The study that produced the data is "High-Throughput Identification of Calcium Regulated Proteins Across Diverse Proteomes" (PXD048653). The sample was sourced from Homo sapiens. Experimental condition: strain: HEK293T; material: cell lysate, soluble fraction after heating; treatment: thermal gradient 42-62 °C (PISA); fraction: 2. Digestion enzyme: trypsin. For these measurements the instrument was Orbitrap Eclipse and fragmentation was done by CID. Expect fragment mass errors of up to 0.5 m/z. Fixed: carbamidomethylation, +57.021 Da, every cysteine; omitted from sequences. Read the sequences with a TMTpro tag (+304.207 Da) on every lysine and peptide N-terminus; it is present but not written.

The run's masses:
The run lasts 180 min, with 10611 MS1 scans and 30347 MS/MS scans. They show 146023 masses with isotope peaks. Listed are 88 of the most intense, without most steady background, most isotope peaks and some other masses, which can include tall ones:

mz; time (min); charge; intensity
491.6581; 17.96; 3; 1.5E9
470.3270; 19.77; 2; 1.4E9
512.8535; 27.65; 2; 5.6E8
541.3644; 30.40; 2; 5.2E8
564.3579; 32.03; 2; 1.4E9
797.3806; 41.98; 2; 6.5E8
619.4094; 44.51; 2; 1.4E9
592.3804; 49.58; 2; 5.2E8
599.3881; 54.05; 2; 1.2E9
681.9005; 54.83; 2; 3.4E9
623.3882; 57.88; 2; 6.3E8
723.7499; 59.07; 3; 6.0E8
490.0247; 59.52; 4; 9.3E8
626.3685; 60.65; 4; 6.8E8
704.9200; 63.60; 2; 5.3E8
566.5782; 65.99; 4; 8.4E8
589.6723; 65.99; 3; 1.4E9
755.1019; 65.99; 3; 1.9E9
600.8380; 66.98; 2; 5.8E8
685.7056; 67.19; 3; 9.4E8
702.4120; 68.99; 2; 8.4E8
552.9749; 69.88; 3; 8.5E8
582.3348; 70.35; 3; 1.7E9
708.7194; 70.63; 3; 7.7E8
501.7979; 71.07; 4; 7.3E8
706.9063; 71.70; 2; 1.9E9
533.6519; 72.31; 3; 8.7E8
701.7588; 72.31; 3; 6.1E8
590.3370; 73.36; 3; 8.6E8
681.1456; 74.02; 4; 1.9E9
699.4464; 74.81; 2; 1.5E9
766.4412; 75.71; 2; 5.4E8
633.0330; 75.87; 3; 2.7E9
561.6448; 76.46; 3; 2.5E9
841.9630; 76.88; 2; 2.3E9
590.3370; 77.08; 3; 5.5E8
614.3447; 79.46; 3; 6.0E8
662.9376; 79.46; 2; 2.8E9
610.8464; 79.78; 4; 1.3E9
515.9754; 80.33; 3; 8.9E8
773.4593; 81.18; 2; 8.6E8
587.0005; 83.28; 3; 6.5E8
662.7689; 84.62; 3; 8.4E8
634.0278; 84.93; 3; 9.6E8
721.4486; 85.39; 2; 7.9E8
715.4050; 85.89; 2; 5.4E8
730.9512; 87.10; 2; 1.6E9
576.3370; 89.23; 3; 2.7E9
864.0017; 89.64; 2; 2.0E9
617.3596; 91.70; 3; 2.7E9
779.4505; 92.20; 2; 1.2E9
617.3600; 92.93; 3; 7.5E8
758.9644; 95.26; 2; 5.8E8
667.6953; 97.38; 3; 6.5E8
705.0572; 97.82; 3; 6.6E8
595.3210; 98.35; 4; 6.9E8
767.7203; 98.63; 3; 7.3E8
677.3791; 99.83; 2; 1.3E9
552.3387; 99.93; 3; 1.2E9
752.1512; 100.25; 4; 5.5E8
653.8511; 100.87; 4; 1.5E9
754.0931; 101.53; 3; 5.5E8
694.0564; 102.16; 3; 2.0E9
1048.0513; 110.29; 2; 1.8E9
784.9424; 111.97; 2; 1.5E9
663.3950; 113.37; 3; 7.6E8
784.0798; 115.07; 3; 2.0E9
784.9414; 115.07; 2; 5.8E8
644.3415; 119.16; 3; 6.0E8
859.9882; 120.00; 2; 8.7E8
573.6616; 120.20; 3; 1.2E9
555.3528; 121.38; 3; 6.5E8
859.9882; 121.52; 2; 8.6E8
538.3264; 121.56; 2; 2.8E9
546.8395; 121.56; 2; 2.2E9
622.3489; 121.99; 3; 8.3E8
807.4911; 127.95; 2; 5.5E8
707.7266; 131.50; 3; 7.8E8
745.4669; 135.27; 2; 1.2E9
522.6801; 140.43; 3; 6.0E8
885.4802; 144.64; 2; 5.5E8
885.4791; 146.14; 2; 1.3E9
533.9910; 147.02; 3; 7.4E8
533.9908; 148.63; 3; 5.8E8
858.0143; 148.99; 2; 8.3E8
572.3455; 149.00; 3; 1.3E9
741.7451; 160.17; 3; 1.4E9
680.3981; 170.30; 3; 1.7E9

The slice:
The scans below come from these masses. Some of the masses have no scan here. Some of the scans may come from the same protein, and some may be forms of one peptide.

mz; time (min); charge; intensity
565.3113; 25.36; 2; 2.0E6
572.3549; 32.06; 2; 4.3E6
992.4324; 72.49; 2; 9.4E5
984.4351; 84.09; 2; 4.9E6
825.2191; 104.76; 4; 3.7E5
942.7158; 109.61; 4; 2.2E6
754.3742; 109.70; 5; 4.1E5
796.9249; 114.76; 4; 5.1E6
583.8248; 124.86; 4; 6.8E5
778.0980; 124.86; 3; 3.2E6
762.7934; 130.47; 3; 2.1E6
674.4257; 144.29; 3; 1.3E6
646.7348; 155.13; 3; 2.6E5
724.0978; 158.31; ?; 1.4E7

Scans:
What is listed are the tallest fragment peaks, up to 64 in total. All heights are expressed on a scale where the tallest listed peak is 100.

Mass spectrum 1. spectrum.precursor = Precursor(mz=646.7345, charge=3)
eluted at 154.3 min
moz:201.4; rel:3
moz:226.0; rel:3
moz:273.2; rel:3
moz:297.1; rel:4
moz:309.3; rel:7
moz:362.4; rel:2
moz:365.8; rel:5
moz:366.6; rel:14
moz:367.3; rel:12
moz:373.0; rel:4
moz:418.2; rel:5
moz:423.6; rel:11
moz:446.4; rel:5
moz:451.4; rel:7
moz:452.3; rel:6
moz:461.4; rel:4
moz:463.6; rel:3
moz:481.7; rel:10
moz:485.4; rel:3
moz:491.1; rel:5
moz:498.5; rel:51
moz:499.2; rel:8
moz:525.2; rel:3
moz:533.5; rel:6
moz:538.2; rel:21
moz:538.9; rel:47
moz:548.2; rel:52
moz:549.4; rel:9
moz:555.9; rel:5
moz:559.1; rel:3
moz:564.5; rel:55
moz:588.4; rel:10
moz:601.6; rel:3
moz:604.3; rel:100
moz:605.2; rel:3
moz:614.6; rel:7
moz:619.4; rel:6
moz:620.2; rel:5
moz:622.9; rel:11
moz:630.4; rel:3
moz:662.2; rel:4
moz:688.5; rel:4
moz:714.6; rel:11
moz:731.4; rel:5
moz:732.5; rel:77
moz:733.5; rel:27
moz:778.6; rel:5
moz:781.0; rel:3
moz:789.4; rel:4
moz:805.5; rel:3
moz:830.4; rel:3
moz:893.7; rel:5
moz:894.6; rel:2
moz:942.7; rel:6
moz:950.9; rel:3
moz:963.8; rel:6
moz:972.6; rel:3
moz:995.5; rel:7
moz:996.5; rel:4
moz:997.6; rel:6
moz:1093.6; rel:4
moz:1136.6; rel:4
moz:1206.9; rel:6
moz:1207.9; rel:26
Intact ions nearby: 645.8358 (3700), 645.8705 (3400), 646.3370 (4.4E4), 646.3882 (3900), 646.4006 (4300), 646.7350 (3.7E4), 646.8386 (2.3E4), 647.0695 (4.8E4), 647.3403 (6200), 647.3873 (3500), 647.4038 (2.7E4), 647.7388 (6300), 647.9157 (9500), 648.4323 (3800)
Assignment: IINTFSILPSPK, 95%
Labelled peaks:
mz,ion
418.2,b1+
423.6,y5++
451.4,y1+
481.7,b6-H2O++
538.2,b7-H2O++
604.3,b8++
714.6,y4-H2O+
732.5,y4+
733.5,y4+ isotope
893.7,b5+
894.6,b5+ isotope
1093.6,b7+
1206.9,b8+

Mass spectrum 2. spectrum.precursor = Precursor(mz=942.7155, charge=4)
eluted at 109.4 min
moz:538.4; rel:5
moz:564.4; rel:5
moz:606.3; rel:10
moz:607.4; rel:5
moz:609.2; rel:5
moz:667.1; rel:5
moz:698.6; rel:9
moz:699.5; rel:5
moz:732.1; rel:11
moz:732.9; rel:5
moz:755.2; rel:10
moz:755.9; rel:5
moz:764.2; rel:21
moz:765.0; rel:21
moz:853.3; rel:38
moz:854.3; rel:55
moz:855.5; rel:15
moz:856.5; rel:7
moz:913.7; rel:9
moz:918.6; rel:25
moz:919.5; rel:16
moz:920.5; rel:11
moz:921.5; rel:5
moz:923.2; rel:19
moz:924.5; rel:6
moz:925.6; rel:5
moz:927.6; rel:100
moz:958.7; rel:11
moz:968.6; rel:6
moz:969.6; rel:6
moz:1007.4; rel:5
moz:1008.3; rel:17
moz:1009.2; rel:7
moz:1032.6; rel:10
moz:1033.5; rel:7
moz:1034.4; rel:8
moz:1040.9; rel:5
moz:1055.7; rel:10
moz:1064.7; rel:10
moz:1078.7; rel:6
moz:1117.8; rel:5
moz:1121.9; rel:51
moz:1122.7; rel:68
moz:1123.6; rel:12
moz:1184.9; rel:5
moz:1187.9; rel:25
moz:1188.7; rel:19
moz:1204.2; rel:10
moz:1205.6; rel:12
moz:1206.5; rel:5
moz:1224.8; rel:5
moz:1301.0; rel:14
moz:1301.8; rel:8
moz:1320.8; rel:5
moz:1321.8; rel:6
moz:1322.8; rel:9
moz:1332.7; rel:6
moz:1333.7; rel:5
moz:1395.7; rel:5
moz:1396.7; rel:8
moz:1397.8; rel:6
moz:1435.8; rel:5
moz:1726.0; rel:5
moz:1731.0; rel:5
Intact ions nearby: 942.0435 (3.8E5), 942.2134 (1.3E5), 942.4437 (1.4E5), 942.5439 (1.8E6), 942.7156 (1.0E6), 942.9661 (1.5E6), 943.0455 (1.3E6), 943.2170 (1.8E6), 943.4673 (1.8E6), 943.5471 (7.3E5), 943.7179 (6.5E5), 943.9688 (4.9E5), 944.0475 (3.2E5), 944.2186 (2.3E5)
Assignment: DADSTEFRPNAPVPLVIDMPEHNPGNLGGTM[Oxidation]R, 90%
Labelled peaks:
mz,ion
606.3,b3+
607.4,b3+ isotope
698.6,y13++
764.2,y7+
853.3,b13++
918.6,y9+ or y17-H2O++
923.2,b6+
927.6,y17++
1007.4,b16++
1032.6,y19++ or y10+
1121.9,b18++
1395.7,y13+

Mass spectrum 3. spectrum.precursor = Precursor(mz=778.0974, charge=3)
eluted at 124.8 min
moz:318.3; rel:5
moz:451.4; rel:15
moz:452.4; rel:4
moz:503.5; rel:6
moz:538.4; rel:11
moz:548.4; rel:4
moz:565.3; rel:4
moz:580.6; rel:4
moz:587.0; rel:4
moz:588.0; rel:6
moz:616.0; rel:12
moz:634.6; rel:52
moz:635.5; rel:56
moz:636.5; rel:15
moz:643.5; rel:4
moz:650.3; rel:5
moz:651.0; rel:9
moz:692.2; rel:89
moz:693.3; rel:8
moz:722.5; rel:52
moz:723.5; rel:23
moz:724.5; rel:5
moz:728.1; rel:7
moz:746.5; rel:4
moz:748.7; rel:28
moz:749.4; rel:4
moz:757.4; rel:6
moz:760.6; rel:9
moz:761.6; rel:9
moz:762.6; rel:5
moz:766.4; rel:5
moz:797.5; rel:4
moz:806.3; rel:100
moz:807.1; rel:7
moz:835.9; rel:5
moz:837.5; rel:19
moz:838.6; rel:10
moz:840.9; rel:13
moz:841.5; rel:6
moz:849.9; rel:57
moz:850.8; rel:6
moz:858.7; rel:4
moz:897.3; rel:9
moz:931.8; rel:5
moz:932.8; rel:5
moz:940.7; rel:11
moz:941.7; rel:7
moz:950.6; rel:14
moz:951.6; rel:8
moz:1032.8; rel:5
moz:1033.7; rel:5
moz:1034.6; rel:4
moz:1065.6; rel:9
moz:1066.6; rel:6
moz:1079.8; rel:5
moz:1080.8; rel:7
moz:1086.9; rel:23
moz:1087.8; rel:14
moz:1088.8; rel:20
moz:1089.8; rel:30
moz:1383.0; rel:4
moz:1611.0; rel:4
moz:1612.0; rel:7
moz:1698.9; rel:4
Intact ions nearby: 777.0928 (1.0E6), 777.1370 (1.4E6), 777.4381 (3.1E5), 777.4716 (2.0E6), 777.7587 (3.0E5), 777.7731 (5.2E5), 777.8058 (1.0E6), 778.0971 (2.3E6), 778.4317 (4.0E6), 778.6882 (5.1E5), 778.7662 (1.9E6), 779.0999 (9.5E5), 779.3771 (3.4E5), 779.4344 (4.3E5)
Assignment: RGIGGIFFDDLDSPSK, 99%
Labelled peaks:
mz,ion
318.3,y3++
451.4,y1+
452.4,y1+ isotope
503.5,b7++
538.4,y2+
634.6,b9++
635.5,y3+
636.5,y3+ isotope
692.2,b10++
722.5,y4+
723.5,y4+ isotope
748.7,b11++
806.3,b12++
837.5,y5+
838.6,y5+ isotope
840.9,b13-H2O++ or b13-NH3++
849.9,b13++
858.7,b6+
950.6,y6+
951.6,y6+ isotope
1065.6,y7+
1066.6,y7+ isotope
1611.0,b12+

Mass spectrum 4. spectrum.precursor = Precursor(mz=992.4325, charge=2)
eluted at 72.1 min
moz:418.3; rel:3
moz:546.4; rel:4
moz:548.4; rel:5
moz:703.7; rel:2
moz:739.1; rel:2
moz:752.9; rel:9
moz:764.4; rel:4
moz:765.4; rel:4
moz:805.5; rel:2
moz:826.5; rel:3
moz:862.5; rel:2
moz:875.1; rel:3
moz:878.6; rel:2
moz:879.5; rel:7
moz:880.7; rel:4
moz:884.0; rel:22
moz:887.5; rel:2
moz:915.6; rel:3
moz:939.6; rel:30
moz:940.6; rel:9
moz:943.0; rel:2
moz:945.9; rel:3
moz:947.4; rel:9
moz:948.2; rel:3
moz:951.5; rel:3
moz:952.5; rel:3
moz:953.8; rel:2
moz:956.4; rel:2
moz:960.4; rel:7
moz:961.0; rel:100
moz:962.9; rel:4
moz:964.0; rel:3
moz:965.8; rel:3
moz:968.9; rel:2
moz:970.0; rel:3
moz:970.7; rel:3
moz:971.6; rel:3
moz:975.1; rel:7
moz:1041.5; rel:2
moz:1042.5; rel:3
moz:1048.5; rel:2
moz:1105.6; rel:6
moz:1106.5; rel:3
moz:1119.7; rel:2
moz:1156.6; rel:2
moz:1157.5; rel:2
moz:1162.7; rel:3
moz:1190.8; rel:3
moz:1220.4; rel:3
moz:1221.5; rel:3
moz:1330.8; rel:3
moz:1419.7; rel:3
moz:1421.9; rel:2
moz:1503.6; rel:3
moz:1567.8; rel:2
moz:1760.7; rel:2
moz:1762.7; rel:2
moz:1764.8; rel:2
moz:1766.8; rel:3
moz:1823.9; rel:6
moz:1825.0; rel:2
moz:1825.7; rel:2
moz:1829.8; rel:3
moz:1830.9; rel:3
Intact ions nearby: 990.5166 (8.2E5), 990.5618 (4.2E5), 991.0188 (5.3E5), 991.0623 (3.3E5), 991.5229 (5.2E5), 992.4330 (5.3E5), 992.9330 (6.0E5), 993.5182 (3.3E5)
Assignment: LCADDECSM[Oxidation]LMYR, 50%; LCADDECSMLM[Oxidation]YR, 35%
Labelled peaks (first sequence):
mz,ion
418.3,b1+
764.4,b4+
879.5,b5+
880.7,b5+ isotope
1105.6,y8+
1106.5,y8+ isotope
1220.4,y9+

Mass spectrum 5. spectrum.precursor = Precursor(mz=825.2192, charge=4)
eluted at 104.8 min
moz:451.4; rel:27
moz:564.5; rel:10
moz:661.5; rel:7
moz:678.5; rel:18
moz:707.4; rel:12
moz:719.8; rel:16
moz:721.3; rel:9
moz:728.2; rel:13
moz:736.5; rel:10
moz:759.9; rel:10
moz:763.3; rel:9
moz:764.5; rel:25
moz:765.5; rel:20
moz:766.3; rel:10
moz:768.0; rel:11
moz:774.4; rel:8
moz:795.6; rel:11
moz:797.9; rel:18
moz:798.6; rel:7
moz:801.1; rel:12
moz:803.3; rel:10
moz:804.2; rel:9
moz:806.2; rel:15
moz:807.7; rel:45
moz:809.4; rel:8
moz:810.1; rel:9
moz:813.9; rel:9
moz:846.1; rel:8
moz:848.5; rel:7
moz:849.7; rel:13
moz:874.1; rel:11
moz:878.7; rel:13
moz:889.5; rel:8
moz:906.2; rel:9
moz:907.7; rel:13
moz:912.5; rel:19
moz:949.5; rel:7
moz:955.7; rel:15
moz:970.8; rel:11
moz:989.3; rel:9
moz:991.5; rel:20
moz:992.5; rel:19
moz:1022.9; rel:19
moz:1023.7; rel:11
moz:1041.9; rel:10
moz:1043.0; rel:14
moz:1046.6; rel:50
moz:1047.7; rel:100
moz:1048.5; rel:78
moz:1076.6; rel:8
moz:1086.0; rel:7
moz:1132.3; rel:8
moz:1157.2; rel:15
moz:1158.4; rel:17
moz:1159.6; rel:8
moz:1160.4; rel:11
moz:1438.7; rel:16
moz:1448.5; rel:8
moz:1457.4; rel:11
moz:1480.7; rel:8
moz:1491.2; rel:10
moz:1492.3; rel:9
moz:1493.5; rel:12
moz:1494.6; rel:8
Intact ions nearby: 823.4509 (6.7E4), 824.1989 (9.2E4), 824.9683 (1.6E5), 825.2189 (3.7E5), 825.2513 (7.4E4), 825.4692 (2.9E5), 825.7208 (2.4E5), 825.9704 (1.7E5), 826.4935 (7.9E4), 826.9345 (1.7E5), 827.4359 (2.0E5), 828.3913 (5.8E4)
Assignment: AEEEYKLEKEEEISNLK, 99%
Labelled peaks:
mz,ion
451.4,y1+
564.5,y2+
661.5,y3-NH3+
678.5,y3+
736.5,b7++
763.3,b4+
801.1,b8++
807.7,b12+++
846.1,y13+++
849.7,y9++
878.7,y5+
912.5,b15+++
970.8,y11++

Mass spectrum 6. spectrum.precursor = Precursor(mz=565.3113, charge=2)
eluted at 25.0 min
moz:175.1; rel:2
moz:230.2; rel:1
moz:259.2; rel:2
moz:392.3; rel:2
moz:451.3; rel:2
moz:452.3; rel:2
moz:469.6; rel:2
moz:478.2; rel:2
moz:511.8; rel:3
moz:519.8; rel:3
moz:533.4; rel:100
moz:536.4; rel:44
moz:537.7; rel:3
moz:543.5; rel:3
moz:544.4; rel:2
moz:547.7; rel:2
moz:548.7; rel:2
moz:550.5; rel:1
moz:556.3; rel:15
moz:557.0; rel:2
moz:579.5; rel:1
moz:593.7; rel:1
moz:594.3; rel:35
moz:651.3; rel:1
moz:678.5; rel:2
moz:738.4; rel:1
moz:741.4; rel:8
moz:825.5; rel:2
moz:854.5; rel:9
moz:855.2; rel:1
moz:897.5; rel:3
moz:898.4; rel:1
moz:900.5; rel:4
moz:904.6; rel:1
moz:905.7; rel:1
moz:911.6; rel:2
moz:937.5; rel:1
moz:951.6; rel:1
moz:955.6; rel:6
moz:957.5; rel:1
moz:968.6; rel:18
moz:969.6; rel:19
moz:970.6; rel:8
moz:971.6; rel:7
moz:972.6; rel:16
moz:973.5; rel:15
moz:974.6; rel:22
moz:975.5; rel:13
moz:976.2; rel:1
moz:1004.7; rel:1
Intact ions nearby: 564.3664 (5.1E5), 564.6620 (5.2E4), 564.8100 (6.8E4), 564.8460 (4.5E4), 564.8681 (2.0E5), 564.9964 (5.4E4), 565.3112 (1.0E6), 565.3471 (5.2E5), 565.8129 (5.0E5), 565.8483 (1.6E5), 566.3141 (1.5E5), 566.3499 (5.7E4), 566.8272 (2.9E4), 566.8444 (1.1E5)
Assignment: SSDFITR, 99%
Labelled peaks:
mz,ion
536.4,y4+
556.3,precursor-H2O++
594.3,b3+
741.4,b4+
854.5,b5+
955.6,b6+

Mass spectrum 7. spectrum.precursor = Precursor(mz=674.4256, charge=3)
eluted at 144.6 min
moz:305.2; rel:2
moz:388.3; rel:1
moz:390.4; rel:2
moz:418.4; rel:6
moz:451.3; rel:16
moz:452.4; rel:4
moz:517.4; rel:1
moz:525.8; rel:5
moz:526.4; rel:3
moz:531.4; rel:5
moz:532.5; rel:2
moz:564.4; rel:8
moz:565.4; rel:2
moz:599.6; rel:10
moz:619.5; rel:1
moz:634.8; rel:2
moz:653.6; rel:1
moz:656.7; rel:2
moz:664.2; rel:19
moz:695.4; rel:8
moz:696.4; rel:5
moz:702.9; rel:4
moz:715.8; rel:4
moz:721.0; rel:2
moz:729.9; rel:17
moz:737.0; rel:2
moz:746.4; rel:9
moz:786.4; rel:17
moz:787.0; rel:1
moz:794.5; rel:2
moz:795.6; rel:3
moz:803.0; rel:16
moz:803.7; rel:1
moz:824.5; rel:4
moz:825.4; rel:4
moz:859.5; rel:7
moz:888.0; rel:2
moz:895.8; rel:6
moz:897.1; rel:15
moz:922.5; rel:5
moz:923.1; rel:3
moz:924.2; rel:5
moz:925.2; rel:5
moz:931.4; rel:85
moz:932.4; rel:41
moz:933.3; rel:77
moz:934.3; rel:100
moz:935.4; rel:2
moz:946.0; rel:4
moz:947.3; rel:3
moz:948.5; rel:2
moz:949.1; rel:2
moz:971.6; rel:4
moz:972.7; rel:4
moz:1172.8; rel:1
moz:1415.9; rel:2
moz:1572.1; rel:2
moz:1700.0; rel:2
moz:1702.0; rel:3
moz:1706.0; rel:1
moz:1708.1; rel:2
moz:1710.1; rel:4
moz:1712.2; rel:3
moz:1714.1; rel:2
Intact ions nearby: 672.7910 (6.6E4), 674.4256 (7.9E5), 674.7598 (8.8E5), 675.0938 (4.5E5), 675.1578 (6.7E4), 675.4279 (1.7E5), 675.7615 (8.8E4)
Assignment: LLSKFEMIK, 99%
Labelled peaks:
mz,ion
390.4,a1+
418.4,b1+
451.3,y1+
452.4,y1+ isotope
525.8,b4++
531.4,b2+
532.5,b2+ isotope
564.4,y2+
565.4,y2+ isotope
599.6,b5++
664.2,b6++
695.4,y3+
729.9,b7++
737.0,y7-H2O++
746.4,y7++
786.4,b8++
824.5,y4+
971.6,y5+

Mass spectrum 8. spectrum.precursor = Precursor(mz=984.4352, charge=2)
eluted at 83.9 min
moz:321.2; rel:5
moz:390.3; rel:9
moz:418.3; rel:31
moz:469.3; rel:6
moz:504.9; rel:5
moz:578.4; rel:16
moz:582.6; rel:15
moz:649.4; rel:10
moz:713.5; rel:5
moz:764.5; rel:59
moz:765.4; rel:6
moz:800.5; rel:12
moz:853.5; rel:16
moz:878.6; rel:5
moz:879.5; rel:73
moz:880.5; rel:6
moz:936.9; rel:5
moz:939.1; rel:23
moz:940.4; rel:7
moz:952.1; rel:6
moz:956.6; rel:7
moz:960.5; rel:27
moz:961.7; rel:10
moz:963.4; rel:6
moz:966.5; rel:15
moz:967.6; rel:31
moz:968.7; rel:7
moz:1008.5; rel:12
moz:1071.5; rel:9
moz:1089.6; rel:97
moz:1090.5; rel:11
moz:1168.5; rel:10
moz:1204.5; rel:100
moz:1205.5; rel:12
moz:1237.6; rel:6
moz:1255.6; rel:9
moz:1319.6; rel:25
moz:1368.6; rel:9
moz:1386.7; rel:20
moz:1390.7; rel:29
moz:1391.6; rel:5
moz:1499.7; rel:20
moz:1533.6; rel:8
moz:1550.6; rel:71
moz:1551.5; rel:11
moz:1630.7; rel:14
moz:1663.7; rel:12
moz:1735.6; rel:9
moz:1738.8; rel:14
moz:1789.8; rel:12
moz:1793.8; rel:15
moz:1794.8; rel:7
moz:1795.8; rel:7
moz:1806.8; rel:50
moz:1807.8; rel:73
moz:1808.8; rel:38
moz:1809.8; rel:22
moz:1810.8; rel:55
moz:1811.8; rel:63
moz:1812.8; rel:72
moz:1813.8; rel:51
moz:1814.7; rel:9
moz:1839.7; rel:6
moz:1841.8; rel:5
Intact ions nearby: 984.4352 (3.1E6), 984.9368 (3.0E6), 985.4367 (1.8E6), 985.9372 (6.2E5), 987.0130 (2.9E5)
Assignment: LCADDECSMLMYR, 99%
Labelled peaks:
mz,ion
321.2,y2-NH3+
390.3,a1+
418.3,b1+
469.3,y3+
578.4,b2+
582.6,y4+
649.4,b3+
713.5,y5+
764.5,b4+
765.4,b4+ isotope
800.5,y6+
879.5,b5+
880.5,b5+ isotope
960.5,y7+
961.7,y7+ isotope
1008.5,b6+
1071.5,y8-H2O+
1089.6,y8+
1090.5,y8+ isotope
1168.5,b7+
1204.5,y9+
1205.5,y9+ isotope
1237.6,b8-H2O+
1255.6,b8+
1319.6,y10+
1368.6,b9-H2O+
1386.7,b9+
1390.7,y11+
1391.6,y11+ isotope
1499.7,b10+
1533.6,y12-NH3+
1550.6,y12+
1551.5,y12+ isotope
1630.7,b11+
1793.8,b12+
1794.8,b12+ isotope

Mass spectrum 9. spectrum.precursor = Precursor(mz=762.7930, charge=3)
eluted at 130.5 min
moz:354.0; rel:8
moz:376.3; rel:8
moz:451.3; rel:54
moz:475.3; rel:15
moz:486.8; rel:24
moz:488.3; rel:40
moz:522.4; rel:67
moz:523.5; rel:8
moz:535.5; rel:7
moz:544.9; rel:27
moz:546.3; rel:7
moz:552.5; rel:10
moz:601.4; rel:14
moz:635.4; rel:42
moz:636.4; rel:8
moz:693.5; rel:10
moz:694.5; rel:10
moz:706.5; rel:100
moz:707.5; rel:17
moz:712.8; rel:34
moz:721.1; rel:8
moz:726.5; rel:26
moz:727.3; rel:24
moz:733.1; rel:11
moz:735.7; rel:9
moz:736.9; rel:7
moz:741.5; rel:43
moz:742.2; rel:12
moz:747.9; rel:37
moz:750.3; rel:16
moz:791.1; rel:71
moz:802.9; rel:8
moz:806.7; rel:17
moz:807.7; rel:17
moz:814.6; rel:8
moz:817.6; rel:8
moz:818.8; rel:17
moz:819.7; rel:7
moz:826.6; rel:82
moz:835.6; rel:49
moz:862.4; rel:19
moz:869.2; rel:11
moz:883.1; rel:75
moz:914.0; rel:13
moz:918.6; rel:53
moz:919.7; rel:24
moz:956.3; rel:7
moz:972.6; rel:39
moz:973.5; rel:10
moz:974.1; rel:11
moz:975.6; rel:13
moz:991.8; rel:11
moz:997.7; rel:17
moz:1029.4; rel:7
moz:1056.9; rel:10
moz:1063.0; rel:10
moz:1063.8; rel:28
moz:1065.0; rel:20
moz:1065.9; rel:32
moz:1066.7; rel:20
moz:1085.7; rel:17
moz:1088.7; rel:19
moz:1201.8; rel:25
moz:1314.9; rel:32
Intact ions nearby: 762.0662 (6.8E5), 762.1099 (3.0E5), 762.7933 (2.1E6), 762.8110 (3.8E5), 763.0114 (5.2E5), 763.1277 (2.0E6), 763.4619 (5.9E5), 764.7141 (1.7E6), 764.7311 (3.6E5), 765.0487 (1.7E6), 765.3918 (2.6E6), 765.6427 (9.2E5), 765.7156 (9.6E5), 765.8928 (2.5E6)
Assignment: AVSEGNLLLLHEALAK, 99%
Labelled peaks:
mz,ion
354.0,y4++
376.3,b1+
451.3,y1+
475.3,b2+
486.8,y6++
488.3,b7++
522.4,y2+
523.5,y2+ isotope
544.9,b8++
601.4,b9++
635.4,y3+
636.4,y3+ isotope
706.5,y4+
707.5,y4+ isotope
712.8,y10++
726.5,b11++
791.1,b12++
826.6,b13++
835.6,y5+
862.4,b6+
883.1,b14++
918.6,b15++
956.3,y15++
972.6,y6+
973.5,y6+ isotope
975.6,b7+
1085.7,y7+
1088.7,b8+
1201.8,b9+
1314.9,b10+

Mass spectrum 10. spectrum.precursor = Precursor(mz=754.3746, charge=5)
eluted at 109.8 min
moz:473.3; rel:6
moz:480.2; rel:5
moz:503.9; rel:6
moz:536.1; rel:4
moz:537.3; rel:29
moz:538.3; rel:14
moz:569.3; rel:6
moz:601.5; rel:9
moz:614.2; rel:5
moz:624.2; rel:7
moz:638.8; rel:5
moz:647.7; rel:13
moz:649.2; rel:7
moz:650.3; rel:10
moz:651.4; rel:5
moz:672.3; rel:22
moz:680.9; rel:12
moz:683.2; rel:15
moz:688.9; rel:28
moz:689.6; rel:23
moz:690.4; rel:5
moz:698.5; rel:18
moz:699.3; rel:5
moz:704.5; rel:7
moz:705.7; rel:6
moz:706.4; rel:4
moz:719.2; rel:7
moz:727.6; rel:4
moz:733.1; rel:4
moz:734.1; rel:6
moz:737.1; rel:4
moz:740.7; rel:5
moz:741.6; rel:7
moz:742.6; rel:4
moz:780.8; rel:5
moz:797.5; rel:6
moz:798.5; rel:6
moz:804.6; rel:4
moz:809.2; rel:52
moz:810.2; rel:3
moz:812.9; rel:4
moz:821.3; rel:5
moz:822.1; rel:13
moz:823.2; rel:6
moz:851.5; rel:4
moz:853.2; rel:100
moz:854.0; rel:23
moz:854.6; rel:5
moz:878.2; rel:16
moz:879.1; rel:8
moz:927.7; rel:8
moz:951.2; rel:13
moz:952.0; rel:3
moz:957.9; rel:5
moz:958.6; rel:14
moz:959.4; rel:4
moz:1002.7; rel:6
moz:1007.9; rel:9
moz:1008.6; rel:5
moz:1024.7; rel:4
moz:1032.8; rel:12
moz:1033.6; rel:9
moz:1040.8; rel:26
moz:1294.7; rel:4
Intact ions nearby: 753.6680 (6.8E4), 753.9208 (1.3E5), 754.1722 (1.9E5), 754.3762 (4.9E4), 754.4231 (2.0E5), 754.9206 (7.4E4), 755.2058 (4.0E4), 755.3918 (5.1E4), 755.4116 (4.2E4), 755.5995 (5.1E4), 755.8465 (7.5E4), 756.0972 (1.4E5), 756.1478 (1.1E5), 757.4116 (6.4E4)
The same neutral mass as scan 2, in a different charge state and at about the same time. Recurring here: scan 2's b13++, b16++, y13++ and y17++.
Assignment: DADSTEFRPNAPVPLVIDMPEHNPGNLGGTM[Oxidation]R, 90%
Labelled peaks:
mz,ion
473.3,b2-H2O+
480.2,y4+
537.3,y5+
538.3,y5+ isotope
650.3,y6+
651.4,y6+ isotope
688.9,y19+++
698.5,y13++
853.2,b13++
878.2,y16++
927.7,y17++
951.2,b23+++
1007.9,b16++
1032.8,y19++

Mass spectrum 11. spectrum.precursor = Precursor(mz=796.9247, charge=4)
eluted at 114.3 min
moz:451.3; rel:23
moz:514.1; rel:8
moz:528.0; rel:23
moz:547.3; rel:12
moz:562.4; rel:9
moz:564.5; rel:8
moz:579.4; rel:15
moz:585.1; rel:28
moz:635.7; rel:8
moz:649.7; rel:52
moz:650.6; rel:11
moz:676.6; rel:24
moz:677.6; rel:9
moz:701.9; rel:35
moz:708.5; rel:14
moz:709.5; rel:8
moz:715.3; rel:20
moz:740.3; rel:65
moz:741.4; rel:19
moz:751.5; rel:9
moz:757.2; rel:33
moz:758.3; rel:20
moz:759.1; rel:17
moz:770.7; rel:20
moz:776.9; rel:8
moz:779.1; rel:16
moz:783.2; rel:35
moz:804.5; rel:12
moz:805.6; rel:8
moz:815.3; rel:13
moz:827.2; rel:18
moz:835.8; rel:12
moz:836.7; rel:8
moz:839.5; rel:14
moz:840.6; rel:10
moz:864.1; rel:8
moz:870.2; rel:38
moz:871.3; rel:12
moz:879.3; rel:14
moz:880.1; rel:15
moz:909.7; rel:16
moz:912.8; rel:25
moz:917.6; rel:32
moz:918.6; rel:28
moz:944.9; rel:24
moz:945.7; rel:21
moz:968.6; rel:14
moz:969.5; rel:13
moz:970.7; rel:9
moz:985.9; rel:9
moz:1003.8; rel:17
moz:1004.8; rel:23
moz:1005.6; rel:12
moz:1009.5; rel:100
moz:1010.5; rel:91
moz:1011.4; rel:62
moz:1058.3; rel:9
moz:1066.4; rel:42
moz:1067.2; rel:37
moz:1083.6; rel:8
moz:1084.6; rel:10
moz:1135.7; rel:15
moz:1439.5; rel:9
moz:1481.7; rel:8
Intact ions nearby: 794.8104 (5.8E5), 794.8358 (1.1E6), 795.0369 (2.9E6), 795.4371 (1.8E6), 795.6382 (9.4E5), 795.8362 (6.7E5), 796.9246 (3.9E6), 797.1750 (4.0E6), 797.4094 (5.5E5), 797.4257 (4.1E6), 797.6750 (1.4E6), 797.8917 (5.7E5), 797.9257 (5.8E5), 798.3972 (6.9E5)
Assignment: LEEQLHNEMQLKDEMEQK, 99%
Labelled peaks:
mz,ion
451.3,y1+
528.0,b6++
547.3,b2+
562.4,y2-NH3+
579.4,y2+
585.1,b7++
649.7,b8++
676.6,b3+
677.6,b3+ isotope
708.5,y3+
709.5,y3+ isotope
715.3,b9++
757.2,y13+++
779.1,b10++
783.2,b14+++
804.5,b4+
835.8,b11++
839.5,y4+
840.6,y4+ isotope
879.3,y9++
917.6,b5+
944.9,y10++
968.6,y5+
1009.5,y11++
1066.4,y12++
1083.6,y6+

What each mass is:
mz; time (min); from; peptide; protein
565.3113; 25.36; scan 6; SSDFITR; CDC123
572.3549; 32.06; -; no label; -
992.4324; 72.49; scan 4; LCADDECSM[Oxidation]LMYR (site uncertain); MIA3
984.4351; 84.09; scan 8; LCADDECSMLMYR; MIA3
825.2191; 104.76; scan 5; AEEEYKLEKEEEISNLK; ROCK1
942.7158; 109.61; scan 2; DADSTEFRPNAPVPLVIDMPEHNPGNLGGTM[Oxidation]R; CTPS2
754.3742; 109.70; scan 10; DADSTEFRPNAPVPLVIDMPEHNPGNLGGTM[Oxidation]R; CTPS2
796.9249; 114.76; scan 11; LEEQLHNEMQLKDEMEQK; ROCK1
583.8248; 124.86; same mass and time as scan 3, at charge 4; RGIGGIFFDDLDSPSK; CPOX
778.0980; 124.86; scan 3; RGIGGIFFDDLDSPSK; CPOX
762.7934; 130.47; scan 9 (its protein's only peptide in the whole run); AVSEGNLLLLHEALAK; PCID2 (rests on one peptide)
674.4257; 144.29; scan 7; LLSKFEMIK; ROCK1 (or a close relative)
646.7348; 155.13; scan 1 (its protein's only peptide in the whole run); IINTFSILPSPK; TUBB8B (or a close relative) (rests on one peptide)
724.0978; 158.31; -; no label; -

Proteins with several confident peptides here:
- Scans 5, 7 and 11: 3 peptides of Rho-associated protein kinase 1 (ROCK1, Q13464). These scans cover residues 106-114, 435-452 and 969-985 of its 1354 residues. 1 of the peptides could also come from a close relative.